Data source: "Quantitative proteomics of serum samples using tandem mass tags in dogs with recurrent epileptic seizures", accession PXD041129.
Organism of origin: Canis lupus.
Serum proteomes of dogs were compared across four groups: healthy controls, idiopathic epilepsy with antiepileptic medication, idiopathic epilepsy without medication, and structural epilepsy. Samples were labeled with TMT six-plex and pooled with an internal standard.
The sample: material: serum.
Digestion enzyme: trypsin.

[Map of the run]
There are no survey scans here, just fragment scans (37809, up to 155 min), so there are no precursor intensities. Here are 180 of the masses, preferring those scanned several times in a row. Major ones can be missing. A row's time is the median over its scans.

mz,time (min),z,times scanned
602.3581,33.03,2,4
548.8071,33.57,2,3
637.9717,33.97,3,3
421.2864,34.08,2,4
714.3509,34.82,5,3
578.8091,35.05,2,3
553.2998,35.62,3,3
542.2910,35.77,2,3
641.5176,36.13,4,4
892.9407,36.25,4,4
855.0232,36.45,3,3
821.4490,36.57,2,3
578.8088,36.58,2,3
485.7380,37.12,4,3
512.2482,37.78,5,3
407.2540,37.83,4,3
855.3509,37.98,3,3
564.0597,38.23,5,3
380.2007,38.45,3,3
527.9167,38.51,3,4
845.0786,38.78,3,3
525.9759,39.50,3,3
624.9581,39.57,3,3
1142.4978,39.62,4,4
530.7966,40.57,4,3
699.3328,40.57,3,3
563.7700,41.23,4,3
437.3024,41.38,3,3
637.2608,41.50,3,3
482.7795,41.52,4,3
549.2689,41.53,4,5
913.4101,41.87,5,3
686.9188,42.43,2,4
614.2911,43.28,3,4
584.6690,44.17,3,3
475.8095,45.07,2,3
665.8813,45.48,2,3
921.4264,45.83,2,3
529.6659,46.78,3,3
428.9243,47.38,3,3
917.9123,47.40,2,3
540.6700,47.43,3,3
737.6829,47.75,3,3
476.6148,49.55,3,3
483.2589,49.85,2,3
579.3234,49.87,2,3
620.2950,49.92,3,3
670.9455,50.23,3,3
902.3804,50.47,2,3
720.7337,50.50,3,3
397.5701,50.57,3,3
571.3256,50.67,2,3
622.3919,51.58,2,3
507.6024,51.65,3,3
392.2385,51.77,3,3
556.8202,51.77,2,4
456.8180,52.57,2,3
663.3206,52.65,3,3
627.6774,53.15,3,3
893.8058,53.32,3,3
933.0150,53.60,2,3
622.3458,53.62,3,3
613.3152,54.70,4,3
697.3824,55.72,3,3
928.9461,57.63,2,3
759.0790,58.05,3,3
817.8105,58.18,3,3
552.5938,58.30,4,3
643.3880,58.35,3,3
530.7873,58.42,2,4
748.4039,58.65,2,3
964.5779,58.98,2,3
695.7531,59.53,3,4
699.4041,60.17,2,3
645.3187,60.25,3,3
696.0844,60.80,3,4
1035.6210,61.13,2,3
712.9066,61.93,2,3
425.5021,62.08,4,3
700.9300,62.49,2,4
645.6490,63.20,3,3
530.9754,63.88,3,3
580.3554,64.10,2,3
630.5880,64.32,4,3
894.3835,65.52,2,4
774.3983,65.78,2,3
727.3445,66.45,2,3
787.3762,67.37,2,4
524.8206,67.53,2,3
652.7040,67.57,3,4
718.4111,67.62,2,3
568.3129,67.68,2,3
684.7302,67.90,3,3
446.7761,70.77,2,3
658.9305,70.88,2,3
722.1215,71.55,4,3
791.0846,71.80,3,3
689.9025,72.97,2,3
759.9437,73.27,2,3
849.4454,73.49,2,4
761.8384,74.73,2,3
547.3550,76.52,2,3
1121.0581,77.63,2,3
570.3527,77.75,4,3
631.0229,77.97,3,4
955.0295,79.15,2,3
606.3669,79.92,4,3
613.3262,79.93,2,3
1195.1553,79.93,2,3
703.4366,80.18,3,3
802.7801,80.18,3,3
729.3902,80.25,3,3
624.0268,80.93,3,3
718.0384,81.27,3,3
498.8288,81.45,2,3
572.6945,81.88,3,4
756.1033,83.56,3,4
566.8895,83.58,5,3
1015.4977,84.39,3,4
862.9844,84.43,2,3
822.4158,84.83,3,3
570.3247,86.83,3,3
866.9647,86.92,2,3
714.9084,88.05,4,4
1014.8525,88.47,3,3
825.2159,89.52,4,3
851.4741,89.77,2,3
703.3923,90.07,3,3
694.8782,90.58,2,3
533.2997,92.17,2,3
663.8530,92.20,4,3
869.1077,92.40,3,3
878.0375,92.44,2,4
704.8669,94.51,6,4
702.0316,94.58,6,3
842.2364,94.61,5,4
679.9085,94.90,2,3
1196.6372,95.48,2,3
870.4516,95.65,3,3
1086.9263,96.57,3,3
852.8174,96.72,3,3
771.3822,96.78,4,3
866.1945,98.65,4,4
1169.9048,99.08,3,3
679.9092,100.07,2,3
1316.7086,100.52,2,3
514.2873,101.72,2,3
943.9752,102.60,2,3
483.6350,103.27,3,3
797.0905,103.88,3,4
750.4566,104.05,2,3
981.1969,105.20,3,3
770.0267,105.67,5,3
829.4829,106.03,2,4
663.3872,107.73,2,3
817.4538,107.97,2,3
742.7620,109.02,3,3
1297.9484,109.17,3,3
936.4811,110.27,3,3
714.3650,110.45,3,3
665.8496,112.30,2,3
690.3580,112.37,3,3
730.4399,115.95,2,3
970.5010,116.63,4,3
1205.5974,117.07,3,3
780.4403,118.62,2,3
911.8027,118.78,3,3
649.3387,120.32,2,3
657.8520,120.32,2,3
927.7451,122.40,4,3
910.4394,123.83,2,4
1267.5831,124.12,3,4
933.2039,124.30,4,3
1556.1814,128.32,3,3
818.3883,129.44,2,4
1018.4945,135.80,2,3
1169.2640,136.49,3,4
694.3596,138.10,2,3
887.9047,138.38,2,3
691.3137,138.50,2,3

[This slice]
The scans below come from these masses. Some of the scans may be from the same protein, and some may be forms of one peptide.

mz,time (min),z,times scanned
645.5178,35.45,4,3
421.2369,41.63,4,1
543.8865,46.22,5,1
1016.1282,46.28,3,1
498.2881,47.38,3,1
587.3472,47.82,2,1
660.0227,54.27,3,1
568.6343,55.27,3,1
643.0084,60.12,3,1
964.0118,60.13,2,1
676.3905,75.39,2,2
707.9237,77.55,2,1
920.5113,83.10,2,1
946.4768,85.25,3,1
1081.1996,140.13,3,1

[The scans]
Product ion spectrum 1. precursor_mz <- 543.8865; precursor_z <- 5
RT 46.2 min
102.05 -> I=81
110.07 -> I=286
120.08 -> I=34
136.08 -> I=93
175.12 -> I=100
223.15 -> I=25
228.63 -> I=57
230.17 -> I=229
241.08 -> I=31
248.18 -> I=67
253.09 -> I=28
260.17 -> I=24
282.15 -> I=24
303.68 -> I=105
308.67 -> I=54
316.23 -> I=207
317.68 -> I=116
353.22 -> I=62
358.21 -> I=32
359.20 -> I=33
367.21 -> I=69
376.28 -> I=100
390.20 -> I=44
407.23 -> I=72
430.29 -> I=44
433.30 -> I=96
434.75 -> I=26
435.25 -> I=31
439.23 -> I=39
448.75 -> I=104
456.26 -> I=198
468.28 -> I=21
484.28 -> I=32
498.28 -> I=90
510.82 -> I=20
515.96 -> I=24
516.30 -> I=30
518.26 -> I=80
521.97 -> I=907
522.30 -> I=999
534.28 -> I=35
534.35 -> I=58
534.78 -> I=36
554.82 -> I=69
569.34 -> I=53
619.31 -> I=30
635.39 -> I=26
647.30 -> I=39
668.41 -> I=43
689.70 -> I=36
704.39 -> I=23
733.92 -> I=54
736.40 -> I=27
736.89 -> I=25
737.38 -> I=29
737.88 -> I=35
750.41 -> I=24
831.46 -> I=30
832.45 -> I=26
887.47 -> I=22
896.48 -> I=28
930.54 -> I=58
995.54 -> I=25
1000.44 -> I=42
Marked peaks:
Imm-E	102.05
Imm-H	110.07
whole tag	230.17
y1+	376.28
b1+	390.20
y2+	433.30
b2+	518.26
y3+	534.35
a3+	619.31
y4+	635.39
b3+	647.30
y14+++	689.70
y5+	750.41
y6+	887.47
Peptide matches:
1) [TMT6plex]-C[Carbamidomethyl]QEPC[Carbamidomethyl]K[TMT6plex]DTVHIHDTTGK[TMT6plex] picked at isotope +2 | 0.95

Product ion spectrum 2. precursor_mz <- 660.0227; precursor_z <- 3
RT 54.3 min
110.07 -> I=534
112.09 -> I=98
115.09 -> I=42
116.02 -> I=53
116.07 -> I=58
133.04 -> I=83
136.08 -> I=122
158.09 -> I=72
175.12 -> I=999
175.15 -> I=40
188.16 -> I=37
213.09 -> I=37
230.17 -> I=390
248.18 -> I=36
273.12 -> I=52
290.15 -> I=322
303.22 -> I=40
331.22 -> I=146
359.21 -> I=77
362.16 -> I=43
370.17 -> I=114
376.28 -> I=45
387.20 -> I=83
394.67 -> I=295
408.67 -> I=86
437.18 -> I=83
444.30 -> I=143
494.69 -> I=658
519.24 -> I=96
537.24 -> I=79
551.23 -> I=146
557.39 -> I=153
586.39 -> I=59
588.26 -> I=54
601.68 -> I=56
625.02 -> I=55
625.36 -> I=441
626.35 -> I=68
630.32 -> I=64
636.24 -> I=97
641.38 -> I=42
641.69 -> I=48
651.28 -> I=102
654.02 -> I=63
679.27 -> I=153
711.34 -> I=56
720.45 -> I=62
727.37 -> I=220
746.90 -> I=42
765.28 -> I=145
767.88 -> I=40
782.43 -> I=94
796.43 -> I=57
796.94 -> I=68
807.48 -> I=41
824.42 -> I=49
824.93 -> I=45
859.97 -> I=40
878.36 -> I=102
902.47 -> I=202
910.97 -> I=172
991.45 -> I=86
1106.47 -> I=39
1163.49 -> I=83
Marked peaks:
Imm-R-NH3	112.09
Imm-Y	136.08
y1-NH3+	158.09
y1+	175.12
whole tag	230.17
y2-NH3+	273.12
y2+	290.15
a1+	303.22
b1+	331.22
y3-NH3+	370.17
y3+	387.20
b2+	444.30
b3+	557.39
b9++	626.35
y6+	630.32
precursor-H2O+++	654.02
y13++	711.34
b4+	720.45
y7+	727.37
b12++	746.90
y14++	767.88
b13++	796.43
b13++ M+1	796.94
b5+	807.48
y15++	824.42
b15++	902.47
Peptide matches:
1) [TMT6plex]-TLIYSSSNRPSGVPDR | 0.99
Likely interfering peptide: [TMT6plex]-EC[Carbamidomethyl]C[Carbamidomethyl]HGDLLEC[Carbamidomethyl]ADDR (3+, m/z 660.28): b2+ 519.24, y5+ 636.24, b3+ 679.27, y6+ 765.28, y7+ 878.36, y8+ 991.45, y9+ 1106.47, y10+ 1163.49

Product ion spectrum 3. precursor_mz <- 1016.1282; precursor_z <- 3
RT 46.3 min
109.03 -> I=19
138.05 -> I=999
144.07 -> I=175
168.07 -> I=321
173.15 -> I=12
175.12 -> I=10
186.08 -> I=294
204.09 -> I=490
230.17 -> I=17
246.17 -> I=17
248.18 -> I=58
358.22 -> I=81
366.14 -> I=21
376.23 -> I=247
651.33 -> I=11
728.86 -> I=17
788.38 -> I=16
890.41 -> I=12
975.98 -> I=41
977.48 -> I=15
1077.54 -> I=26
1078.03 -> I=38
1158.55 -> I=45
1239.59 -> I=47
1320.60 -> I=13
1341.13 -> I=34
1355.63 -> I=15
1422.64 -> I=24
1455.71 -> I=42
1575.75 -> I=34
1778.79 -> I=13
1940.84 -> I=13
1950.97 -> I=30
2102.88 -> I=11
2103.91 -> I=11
Marked peaks: nothing assigned
Peptide matches: none found

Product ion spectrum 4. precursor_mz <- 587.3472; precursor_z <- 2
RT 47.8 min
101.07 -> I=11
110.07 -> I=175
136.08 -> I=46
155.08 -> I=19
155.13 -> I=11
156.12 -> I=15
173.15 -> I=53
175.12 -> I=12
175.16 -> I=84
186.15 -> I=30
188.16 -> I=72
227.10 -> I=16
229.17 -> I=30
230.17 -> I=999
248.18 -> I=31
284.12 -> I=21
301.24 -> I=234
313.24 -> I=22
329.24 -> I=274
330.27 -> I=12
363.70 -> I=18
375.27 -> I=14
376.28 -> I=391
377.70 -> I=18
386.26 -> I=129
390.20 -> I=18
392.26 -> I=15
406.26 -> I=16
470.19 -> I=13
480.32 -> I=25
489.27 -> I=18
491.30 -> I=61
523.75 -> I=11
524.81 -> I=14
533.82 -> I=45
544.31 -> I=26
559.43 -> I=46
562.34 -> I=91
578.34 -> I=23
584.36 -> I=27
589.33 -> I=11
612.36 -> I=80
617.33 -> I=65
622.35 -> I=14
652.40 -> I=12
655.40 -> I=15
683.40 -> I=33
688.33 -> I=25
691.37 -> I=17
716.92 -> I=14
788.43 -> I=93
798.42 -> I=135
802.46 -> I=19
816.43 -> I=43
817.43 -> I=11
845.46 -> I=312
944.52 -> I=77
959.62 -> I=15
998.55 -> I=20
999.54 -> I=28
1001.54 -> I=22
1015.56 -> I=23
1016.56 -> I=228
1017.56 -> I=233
Marked peaks:
whole tag	230.17
int GPE	284.12
a1+	301.24
b1+	329.24
y1+	376.28
b2+	386.26
y2+	491.30
y3+	562.34
precursor-H2O++	578.34
a4+	584.36
b4+	612.36
a5+	655.40
b5+	683.40
y5+	788.43
b6+	798.42
y6+	845.46
Peptide matches:
1) [TMT6plex]-VGPEADK[TMT6plex] | 0.99

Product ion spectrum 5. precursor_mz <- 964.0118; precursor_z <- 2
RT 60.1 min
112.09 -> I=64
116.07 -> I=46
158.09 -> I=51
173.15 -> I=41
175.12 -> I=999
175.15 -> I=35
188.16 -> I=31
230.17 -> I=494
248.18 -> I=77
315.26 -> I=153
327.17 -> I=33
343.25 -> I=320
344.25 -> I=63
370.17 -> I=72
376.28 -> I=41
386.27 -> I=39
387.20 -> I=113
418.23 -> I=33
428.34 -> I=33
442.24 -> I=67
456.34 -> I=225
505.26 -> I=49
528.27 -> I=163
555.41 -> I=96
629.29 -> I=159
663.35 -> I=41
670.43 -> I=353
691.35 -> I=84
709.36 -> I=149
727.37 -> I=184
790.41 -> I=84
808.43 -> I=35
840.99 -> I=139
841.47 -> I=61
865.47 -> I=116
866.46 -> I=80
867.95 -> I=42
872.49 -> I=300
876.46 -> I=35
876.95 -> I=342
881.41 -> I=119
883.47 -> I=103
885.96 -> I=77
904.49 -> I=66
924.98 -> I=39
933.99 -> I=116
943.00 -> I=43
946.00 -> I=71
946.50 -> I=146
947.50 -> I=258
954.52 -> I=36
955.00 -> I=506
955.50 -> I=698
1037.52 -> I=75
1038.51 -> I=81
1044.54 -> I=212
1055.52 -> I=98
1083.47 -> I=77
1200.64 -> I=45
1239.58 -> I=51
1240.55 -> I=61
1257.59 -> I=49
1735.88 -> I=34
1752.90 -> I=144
Marked peaks:
Imm-R-NH3	112.09
y1-NH3+	158.09
y1+	175.12
whole tag	230.17
a1+	315.26
b1+	343.25
y3-NH3+	370.17
y3+	387.20
a2+	428.34
y8++	442.24
b2+	456.34
y10++	528.27
b3+	555.41
y12++	629.29
b4+	670.43
y7-H2O+	709.36
y7+	727.37
y8-H2O+	865.47
y8-NH3+	866.46
b15-H2O++	867.95
b6+	872.49
b15++	876.95
y8+	883.47
precursor-H2O++	955.00
precursor-NH3++	955.50
y10-H2O+	1037.52
b8+	1044.54
y10+	1055.52
b9+	1200.64
y12-H2O+	1239.58
y12-NH3+	1240.55
y12+	1257.59
b15-NH3+	1735.88
b15+	1752.90
Peptide matches:
1) [TMT6plex]-LLVDSDGDRPSGVPDR | 0.99

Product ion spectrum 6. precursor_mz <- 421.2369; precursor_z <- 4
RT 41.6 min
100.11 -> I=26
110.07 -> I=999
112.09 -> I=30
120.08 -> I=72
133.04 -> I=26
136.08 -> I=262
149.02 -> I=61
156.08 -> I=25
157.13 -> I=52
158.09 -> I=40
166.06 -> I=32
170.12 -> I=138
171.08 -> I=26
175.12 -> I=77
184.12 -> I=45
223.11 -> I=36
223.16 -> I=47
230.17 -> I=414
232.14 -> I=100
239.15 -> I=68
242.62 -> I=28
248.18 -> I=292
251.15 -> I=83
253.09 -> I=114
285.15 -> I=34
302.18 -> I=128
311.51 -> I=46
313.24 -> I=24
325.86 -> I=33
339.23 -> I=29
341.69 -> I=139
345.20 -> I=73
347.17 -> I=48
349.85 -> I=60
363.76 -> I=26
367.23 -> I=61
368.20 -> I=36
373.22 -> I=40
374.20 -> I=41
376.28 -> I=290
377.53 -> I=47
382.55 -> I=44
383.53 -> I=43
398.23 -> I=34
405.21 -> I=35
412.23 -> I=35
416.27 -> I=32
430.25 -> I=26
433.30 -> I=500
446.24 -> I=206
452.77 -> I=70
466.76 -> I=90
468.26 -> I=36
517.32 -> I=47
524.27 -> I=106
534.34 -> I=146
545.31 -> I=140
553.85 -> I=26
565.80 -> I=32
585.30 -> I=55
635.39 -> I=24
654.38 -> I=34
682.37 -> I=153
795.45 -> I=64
Marked peaks:
Imm-H	110.07
int HI-CO	223.16
whole tag	230.17
int HI	251.15
int HD	253.09
b6+++	311.51
b4++	341.69
b1+	345.20
b7+++	349.85
y1+	376.28
b8+++	383.53
b5++	398.23
y2-NH3+	416.27
y2+	433.30
b2+	446.24
b6++	466.76
a3+	517.32
b7++	524.27
y3+	534.34
b3+	545.31
b8-H2O++	565.80
y4+	635.39
a4+	654.38
b4+	682.37
b5+	795.45
Peptide matches:
1) [TMT6plex]-DTVHIHDTTGK[TMT6plex] | 0.99

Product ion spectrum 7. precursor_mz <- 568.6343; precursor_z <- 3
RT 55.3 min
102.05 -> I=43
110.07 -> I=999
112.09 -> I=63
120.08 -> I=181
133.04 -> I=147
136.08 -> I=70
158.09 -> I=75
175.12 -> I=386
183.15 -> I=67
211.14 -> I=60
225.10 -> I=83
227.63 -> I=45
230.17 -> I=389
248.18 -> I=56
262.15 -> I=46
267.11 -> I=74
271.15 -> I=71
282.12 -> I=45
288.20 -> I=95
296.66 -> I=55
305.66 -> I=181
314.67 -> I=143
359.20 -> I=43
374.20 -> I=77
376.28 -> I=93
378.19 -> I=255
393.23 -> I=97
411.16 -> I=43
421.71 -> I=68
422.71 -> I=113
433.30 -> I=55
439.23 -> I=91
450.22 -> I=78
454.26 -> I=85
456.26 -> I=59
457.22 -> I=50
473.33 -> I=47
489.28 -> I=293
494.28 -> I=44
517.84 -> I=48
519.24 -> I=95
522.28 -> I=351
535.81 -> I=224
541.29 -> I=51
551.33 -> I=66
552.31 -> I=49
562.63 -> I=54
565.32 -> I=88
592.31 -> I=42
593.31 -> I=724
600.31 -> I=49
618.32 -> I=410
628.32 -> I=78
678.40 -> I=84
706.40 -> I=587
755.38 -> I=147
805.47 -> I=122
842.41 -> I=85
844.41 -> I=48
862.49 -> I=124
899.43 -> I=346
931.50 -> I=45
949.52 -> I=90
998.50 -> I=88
Marked peaks:
Imm-E	102.05
Imm-H	110.07
Imm-R-NH3	112.09
Imm-Y	136.08
y1-NH3+	158.09
y1+	175.12
int SH	225.10
whole tag	230.17
int HE	267.11
int GSH	282.12
y2+	288.20
y6++	378.19
b1+	393.23
int GSHE	411.16
y7++	421.71
y8++	450.22
y4+	489.28
a2+	494.28
b2+	522.28
precursor-H2O+++	562.63
a3+	565.32
b3+	593.31
y5-H2O+	600.31
y5+	618.32
a4+	678.40
b4+	706.40
y6+	755.38
b5+	805.47
y7+	842.41
b6+	862.49
y8+	899.43
b7-H2O+	931.50
b7+	949.52
y9+	998.50
Peptide matches:
1) [TMT6plex]-YEALVGSHESNIR | 0.99

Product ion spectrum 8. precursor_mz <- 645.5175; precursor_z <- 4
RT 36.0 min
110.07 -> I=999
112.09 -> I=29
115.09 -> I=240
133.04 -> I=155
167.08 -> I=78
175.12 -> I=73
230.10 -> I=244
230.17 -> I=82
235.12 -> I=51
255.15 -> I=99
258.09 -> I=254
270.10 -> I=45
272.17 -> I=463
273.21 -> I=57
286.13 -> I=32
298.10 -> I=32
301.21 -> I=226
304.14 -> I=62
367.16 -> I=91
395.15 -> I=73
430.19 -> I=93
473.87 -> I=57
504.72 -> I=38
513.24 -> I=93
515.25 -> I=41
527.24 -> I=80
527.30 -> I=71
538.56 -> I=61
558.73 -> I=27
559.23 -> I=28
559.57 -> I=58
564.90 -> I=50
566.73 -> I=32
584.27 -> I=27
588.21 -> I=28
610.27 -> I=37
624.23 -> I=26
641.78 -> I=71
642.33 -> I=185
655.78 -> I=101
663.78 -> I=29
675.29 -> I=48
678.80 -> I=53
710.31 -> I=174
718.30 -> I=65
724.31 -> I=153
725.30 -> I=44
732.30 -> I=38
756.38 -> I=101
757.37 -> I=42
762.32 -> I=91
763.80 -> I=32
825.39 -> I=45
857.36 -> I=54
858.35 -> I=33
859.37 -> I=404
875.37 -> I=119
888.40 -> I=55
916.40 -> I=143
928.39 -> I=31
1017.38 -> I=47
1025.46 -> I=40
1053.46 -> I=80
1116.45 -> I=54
Marked peaks: nothing assigned
Peptide matches: no reliable match

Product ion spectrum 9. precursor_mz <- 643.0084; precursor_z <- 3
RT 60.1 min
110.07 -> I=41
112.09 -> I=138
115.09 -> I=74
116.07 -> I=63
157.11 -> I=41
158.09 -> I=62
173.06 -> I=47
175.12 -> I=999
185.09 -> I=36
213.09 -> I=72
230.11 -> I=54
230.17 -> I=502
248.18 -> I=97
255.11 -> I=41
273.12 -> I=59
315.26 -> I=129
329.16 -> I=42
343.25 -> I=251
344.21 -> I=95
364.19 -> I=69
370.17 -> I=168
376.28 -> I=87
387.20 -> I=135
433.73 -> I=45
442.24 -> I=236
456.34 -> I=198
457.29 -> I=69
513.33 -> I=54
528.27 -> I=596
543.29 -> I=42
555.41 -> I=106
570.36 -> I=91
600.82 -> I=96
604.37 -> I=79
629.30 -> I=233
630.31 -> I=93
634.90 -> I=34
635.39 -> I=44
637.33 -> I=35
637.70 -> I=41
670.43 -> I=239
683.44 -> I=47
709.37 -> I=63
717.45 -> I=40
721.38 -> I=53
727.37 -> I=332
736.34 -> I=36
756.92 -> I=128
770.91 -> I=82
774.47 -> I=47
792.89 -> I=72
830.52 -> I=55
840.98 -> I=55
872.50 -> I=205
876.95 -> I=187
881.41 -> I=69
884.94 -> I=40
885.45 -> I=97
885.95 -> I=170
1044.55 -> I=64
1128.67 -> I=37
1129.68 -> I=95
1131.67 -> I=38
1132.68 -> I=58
Same neutral mass as scan 5, in a different charge state and at about the same time. The peaks in common include that scan's b8+, b15++, y1+, y3+, y7+, y8++, y10++ and y12++.
Marked peaks:
Imm-R-NH3	112.09
y1-H2O+	157.11
y1-NH3+	158.09
int DG	173.06
y1+	175.12
int PS	185.09
int PD	213.09
whole tag	230.17
y2-NH3+	273.12
a1+	315.26
int GDR	329.16
b1+	343.25
y7++	364.19
y3-NH3+	370.17
y3+	387.20
y8-NH3++	433.73
y8++	442.24
b2+	456.34
y10++	528.27
y5+	543.29
b3+	555.41
b9++	600.82
y12++	629.30
precursor-NH3+++	637.33
b4+	670.43
y7-H2O+	709.37
b12++	721.38
y7+	727.37
y14++	736.34
b13++	770.91
y15++	792.89
b6+	872.50
b15++	876.95
b8+	1044.55
Peptide matches:
1) [TMT6plex]-LLVDSDGDRPSGVPDR | 0.99
Likely interfering peptide: [TMT6plex]-NLFLGHK[TMT6plex] (2+, m/z 643.90): y1+ 376.28, y2+ 513.33, y3+ 570.36, b3+ 604.37, y4+ 683.44, b4+ 717.45, b5+ 774.47

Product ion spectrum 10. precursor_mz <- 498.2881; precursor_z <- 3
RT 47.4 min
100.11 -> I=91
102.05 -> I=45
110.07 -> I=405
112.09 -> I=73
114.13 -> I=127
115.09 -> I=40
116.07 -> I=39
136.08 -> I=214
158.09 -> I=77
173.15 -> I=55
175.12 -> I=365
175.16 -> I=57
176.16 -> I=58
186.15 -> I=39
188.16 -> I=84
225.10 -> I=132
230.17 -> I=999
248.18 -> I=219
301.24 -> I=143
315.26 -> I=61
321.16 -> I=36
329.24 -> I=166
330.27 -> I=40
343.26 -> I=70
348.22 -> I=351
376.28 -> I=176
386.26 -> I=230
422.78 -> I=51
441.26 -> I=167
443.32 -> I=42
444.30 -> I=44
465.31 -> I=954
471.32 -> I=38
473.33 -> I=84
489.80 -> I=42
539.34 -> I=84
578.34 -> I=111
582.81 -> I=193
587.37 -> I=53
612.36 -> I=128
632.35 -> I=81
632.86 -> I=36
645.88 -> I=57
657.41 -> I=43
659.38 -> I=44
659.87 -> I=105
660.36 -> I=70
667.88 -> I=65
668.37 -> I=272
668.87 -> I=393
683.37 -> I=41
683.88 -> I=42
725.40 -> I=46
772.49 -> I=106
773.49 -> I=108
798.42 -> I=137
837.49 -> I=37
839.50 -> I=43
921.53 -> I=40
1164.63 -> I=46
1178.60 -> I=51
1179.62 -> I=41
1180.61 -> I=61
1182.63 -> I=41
Against scan 4, this peptide measures about 319.16 Da heavier. Recurring here: that scan's b1+, b2+, b4+ and b6+. Shifted by that mass: scan 4's y6+ to 1164.63 (y8+ here).
Marked peaks:
Imm-E	102.05
Imm-R-NH3	112.09
Imm-Y	136.08
y1-NH3+	158.09
y1+	175.12
whole tag	230.17
a1+	301.24
y2-NH3+	321.16
b1+	329.24
y3++	348.22
b2+	386.26
y5++	441.26
b7++	578.34
y8++	582.81
b4+	612.36
b6+	798.42
y8+	1164.63
Peptide matches:
1) [TMT6plex]-VGPEADK[TMT6plex]YR | 0.99

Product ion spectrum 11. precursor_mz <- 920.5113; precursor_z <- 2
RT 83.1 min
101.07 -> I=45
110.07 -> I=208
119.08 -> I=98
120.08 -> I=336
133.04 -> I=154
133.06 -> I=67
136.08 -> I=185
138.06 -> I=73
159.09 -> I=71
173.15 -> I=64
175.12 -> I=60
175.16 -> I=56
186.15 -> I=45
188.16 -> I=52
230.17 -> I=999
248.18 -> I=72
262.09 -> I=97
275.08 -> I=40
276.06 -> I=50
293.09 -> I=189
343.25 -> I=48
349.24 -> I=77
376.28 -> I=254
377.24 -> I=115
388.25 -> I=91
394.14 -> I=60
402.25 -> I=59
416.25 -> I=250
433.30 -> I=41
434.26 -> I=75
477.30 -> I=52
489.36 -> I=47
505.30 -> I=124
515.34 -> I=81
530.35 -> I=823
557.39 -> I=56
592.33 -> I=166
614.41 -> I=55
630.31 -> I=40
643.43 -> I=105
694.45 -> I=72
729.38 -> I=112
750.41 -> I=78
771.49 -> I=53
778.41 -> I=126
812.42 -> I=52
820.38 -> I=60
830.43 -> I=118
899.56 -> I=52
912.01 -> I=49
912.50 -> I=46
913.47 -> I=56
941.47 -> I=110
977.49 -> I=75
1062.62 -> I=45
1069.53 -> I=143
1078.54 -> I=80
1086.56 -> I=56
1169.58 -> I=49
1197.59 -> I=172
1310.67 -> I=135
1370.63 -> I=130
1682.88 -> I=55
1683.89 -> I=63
Marked peaks:
Imm-Q	101.07
Imm-F	120.08
Imm-Y	136.08
Imm-W	159.09
whole tag	230.17
a1+	349.24
y1+	376.28
b1+	377.24
b2-H2O+	416.25
y2+	433.30
b2+	434.26
a3+	477.30
b3+	505.30
y3+	530.35
b4+	592.33
y4+	643.43
a5+	750.41
y5+	771.49
b5+	778.41
a6+	913.47
b6+	941.47
y7+	1062.62
b7+	1069.53
b8+	1197.59
b9+	1310.67
Peptide matches:
1) [TMT6plex]-FGASWYQQLPGK[TMT6plex] | 0.99

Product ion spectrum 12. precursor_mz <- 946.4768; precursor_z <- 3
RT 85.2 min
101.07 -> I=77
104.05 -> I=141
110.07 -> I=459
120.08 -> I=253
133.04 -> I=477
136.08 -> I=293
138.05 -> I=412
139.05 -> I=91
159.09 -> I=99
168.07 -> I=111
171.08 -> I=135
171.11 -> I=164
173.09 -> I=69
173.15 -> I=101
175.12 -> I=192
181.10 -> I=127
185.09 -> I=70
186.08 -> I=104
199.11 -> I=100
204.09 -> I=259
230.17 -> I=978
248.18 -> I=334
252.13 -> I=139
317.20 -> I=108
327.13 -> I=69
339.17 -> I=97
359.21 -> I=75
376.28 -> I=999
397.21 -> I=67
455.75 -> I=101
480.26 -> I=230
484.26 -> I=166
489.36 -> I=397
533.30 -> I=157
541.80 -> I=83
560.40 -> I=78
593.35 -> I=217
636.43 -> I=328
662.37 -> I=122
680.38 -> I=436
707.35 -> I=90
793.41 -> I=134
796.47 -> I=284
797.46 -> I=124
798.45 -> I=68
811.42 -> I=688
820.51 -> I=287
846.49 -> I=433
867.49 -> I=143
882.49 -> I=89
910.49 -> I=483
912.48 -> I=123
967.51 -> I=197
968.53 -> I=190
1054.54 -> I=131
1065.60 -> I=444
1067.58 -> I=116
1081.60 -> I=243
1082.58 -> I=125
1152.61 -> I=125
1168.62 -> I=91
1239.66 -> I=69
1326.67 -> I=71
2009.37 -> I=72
Marked peaks: nothing assigned
Peptide matches: unknown

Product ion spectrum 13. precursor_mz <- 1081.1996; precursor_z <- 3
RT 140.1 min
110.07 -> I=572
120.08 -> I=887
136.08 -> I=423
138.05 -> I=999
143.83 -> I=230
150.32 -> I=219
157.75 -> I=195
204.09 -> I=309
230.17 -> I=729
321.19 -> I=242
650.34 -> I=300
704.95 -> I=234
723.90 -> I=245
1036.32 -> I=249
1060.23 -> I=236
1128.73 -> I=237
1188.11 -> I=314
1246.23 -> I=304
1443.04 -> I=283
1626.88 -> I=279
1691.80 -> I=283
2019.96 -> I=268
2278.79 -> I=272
Marked peaks: nothing assigned
Peptide matches: none found

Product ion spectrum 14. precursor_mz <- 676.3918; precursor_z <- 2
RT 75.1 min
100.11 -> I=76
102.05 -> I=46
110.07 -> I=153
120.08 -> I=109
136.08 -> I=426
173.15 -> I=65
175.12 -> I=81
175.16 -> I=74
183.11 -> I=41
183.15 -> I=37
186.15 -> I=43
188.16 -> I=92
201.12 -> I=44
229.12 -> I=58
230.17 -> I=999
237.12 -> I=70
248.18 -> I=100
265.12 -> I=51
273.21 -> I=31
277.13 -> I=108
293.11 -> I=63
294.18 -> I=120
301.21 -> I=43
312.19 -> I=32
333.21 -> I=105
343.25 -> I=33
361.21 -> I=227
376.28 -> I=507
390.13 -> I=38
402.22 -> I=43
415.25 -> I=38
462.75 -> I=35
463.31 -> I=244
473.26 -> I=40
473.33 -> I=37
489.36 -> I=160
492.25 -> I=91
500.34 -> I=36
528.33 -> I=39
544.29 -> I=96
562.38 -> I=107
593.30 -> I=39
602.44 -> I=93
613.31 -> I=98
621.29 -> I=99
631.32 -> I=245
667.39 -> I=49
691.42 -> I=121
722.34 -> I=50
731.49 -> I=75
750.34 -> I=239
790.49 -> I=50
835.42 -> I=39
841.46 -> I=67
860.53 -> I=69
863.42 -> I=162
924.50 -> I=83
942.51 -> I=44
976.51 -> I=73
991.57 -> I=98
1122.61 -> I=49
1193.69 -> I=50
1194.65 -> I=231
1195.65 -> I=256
Marked peaks:
Imm-E	102.05
whole tag	230.17
a1+	333.21
b1+	361.21
y1+	376.28
int MEE	390.13
y2+	489.36
b2+	492.25
a3+	593.30
y3+	602.44
b3+	621.29
precursor-H2O++	667.39
a4+	722.34
y4+	731.49
b4+	750.34
a5+	835.42
y5+	860.53
b5+	863.42
b6+	976.51
y6+	991.57
Peptide matches:
1) [TMT6plex]-MMEEIIK[TMT6plex] | 0.99
Likely interfering peptide: [TMT6plex]-GDAASPLTYEVEVSK[TMT6plex] (3+, m/z 675.37): b2+ 402.22, y2+ 463.31, b3+ 473.26, b4+ 544.29, y3+ 562.38, b5+ 631.32, y4+ 691.42, y5+ 790.49, b7+ 841.46, b8+ 942.51

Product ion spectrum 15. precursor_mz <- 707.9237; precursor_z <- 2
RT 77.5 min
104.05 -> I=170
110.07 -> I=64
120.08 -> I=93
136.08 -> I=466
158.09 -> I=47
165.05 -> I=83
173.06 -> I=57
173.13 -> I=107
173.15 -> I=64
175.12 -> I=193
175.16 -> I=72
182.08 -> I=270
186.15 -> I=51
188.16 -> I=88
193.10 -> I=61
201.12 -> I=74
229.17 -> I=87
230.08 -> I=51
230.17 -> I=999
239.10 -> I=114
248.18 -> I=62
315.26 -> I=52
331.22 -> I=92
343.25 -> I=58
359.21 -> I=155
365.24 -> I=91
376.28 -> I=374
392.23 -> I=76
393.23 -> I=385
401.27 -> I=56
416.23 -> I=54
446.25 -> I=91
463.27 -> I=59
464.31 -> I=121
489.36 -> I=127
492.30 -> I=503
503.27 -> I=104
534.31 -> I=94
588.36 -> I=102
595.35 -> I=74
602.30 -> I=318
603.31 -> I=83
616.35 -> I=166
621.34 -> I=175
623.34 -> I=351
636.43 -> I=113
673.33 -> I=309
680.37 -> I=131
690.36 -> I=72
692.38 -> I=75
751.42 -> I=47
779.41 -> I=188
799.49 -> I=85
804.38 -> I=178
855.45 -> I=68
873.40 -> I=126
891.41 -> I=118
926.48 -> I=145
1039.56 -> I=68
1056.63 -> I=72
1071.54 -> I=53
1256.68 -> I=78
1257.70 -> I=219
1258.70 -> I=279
Marked peaks:
Imm-F	120.08
Imm-Y	136.08
whole tag	230.17
a1+	331.22
b1+	359.21
y1+	376.28
y2+	489.36
b3+	503.27
a4+	588.36
b4+	616.35
y3+	636.43
a5+	751.42
b5+	779.41
y4+	799.49
b6+	926.48
b7+	1039.56
y7+	1056.63
Peptide matches:
1) [TMT6plex]-ESGLYFIK[TMT6plex] | 0.99

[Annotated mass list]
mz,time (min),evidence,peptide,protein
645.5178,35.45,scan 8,unassigned,-
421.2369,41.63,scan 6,[TMT6plex]-DTVHIHDTTGK[TMT6plex],FGG
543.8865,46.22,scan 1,[TMT6plex]-C[Carbamidomethyl]QEPC[Carbamidomethyl]K[TMT6plex]DTVHIHDTTGK[TMT6plex] picked at isotope +2,FGG
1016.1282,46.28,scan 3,unassigned,-
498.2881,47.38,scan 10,[TMT6plex]-VGPEADK[TMT6plex]YR,FGG
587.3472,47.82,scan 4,[TMT6plex]-VGPEADK[TMT6plex],FGG
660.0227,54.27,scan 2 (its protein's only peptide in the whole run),[TMT6plex]-TLIYSSSNRPSGVPDR,Ig-like domain-containing protein (A0A8P0PCM2) (rests on one peptide)
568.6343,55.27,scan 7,[TMT6plex]-YEALVGSHESNIR,FGG
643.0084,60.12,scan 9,[TMT6plex]-LLVDSDGDRPSGVPDR,Ig-like domain-containing protein (A0A8I3PRL9)
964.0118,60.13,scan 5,[TMT6plex]-LLVDSDGDRPSGVPDR,Ig-like domain-containing protein (A0A8I3PRL9)
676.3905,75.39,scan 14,[TMT6plex]-MMEEIIK[TMT6plex],FGG
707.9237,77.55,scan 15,[TMT6plex]-ESGLYFIK[TMT6plex],FGG
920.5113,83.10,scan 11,[TMT6plex]-FGASWYQQLPGK[TMT6plex],Ig-like domain-containing protein (A0A8I3PRL9)
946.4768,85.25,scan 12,unassigned,-
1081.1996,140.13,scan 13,unassigned,-

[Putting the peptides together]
- Scans 1, 4, 6, 7, 10, 14 and 15: 7 peptides of Fibrinogen gamma chain (FGG, A0A8P0TNR1). These scans cover residues 115-134, 161-177, 189-196 and 293-301 of its 445 residues.
- Scans 5, 9 and 11: 2 peptides of Ig-like domain-containing protein (A0A8I3PRL9). These scans cover residues 86-97 and 101-116 of its 172 residues.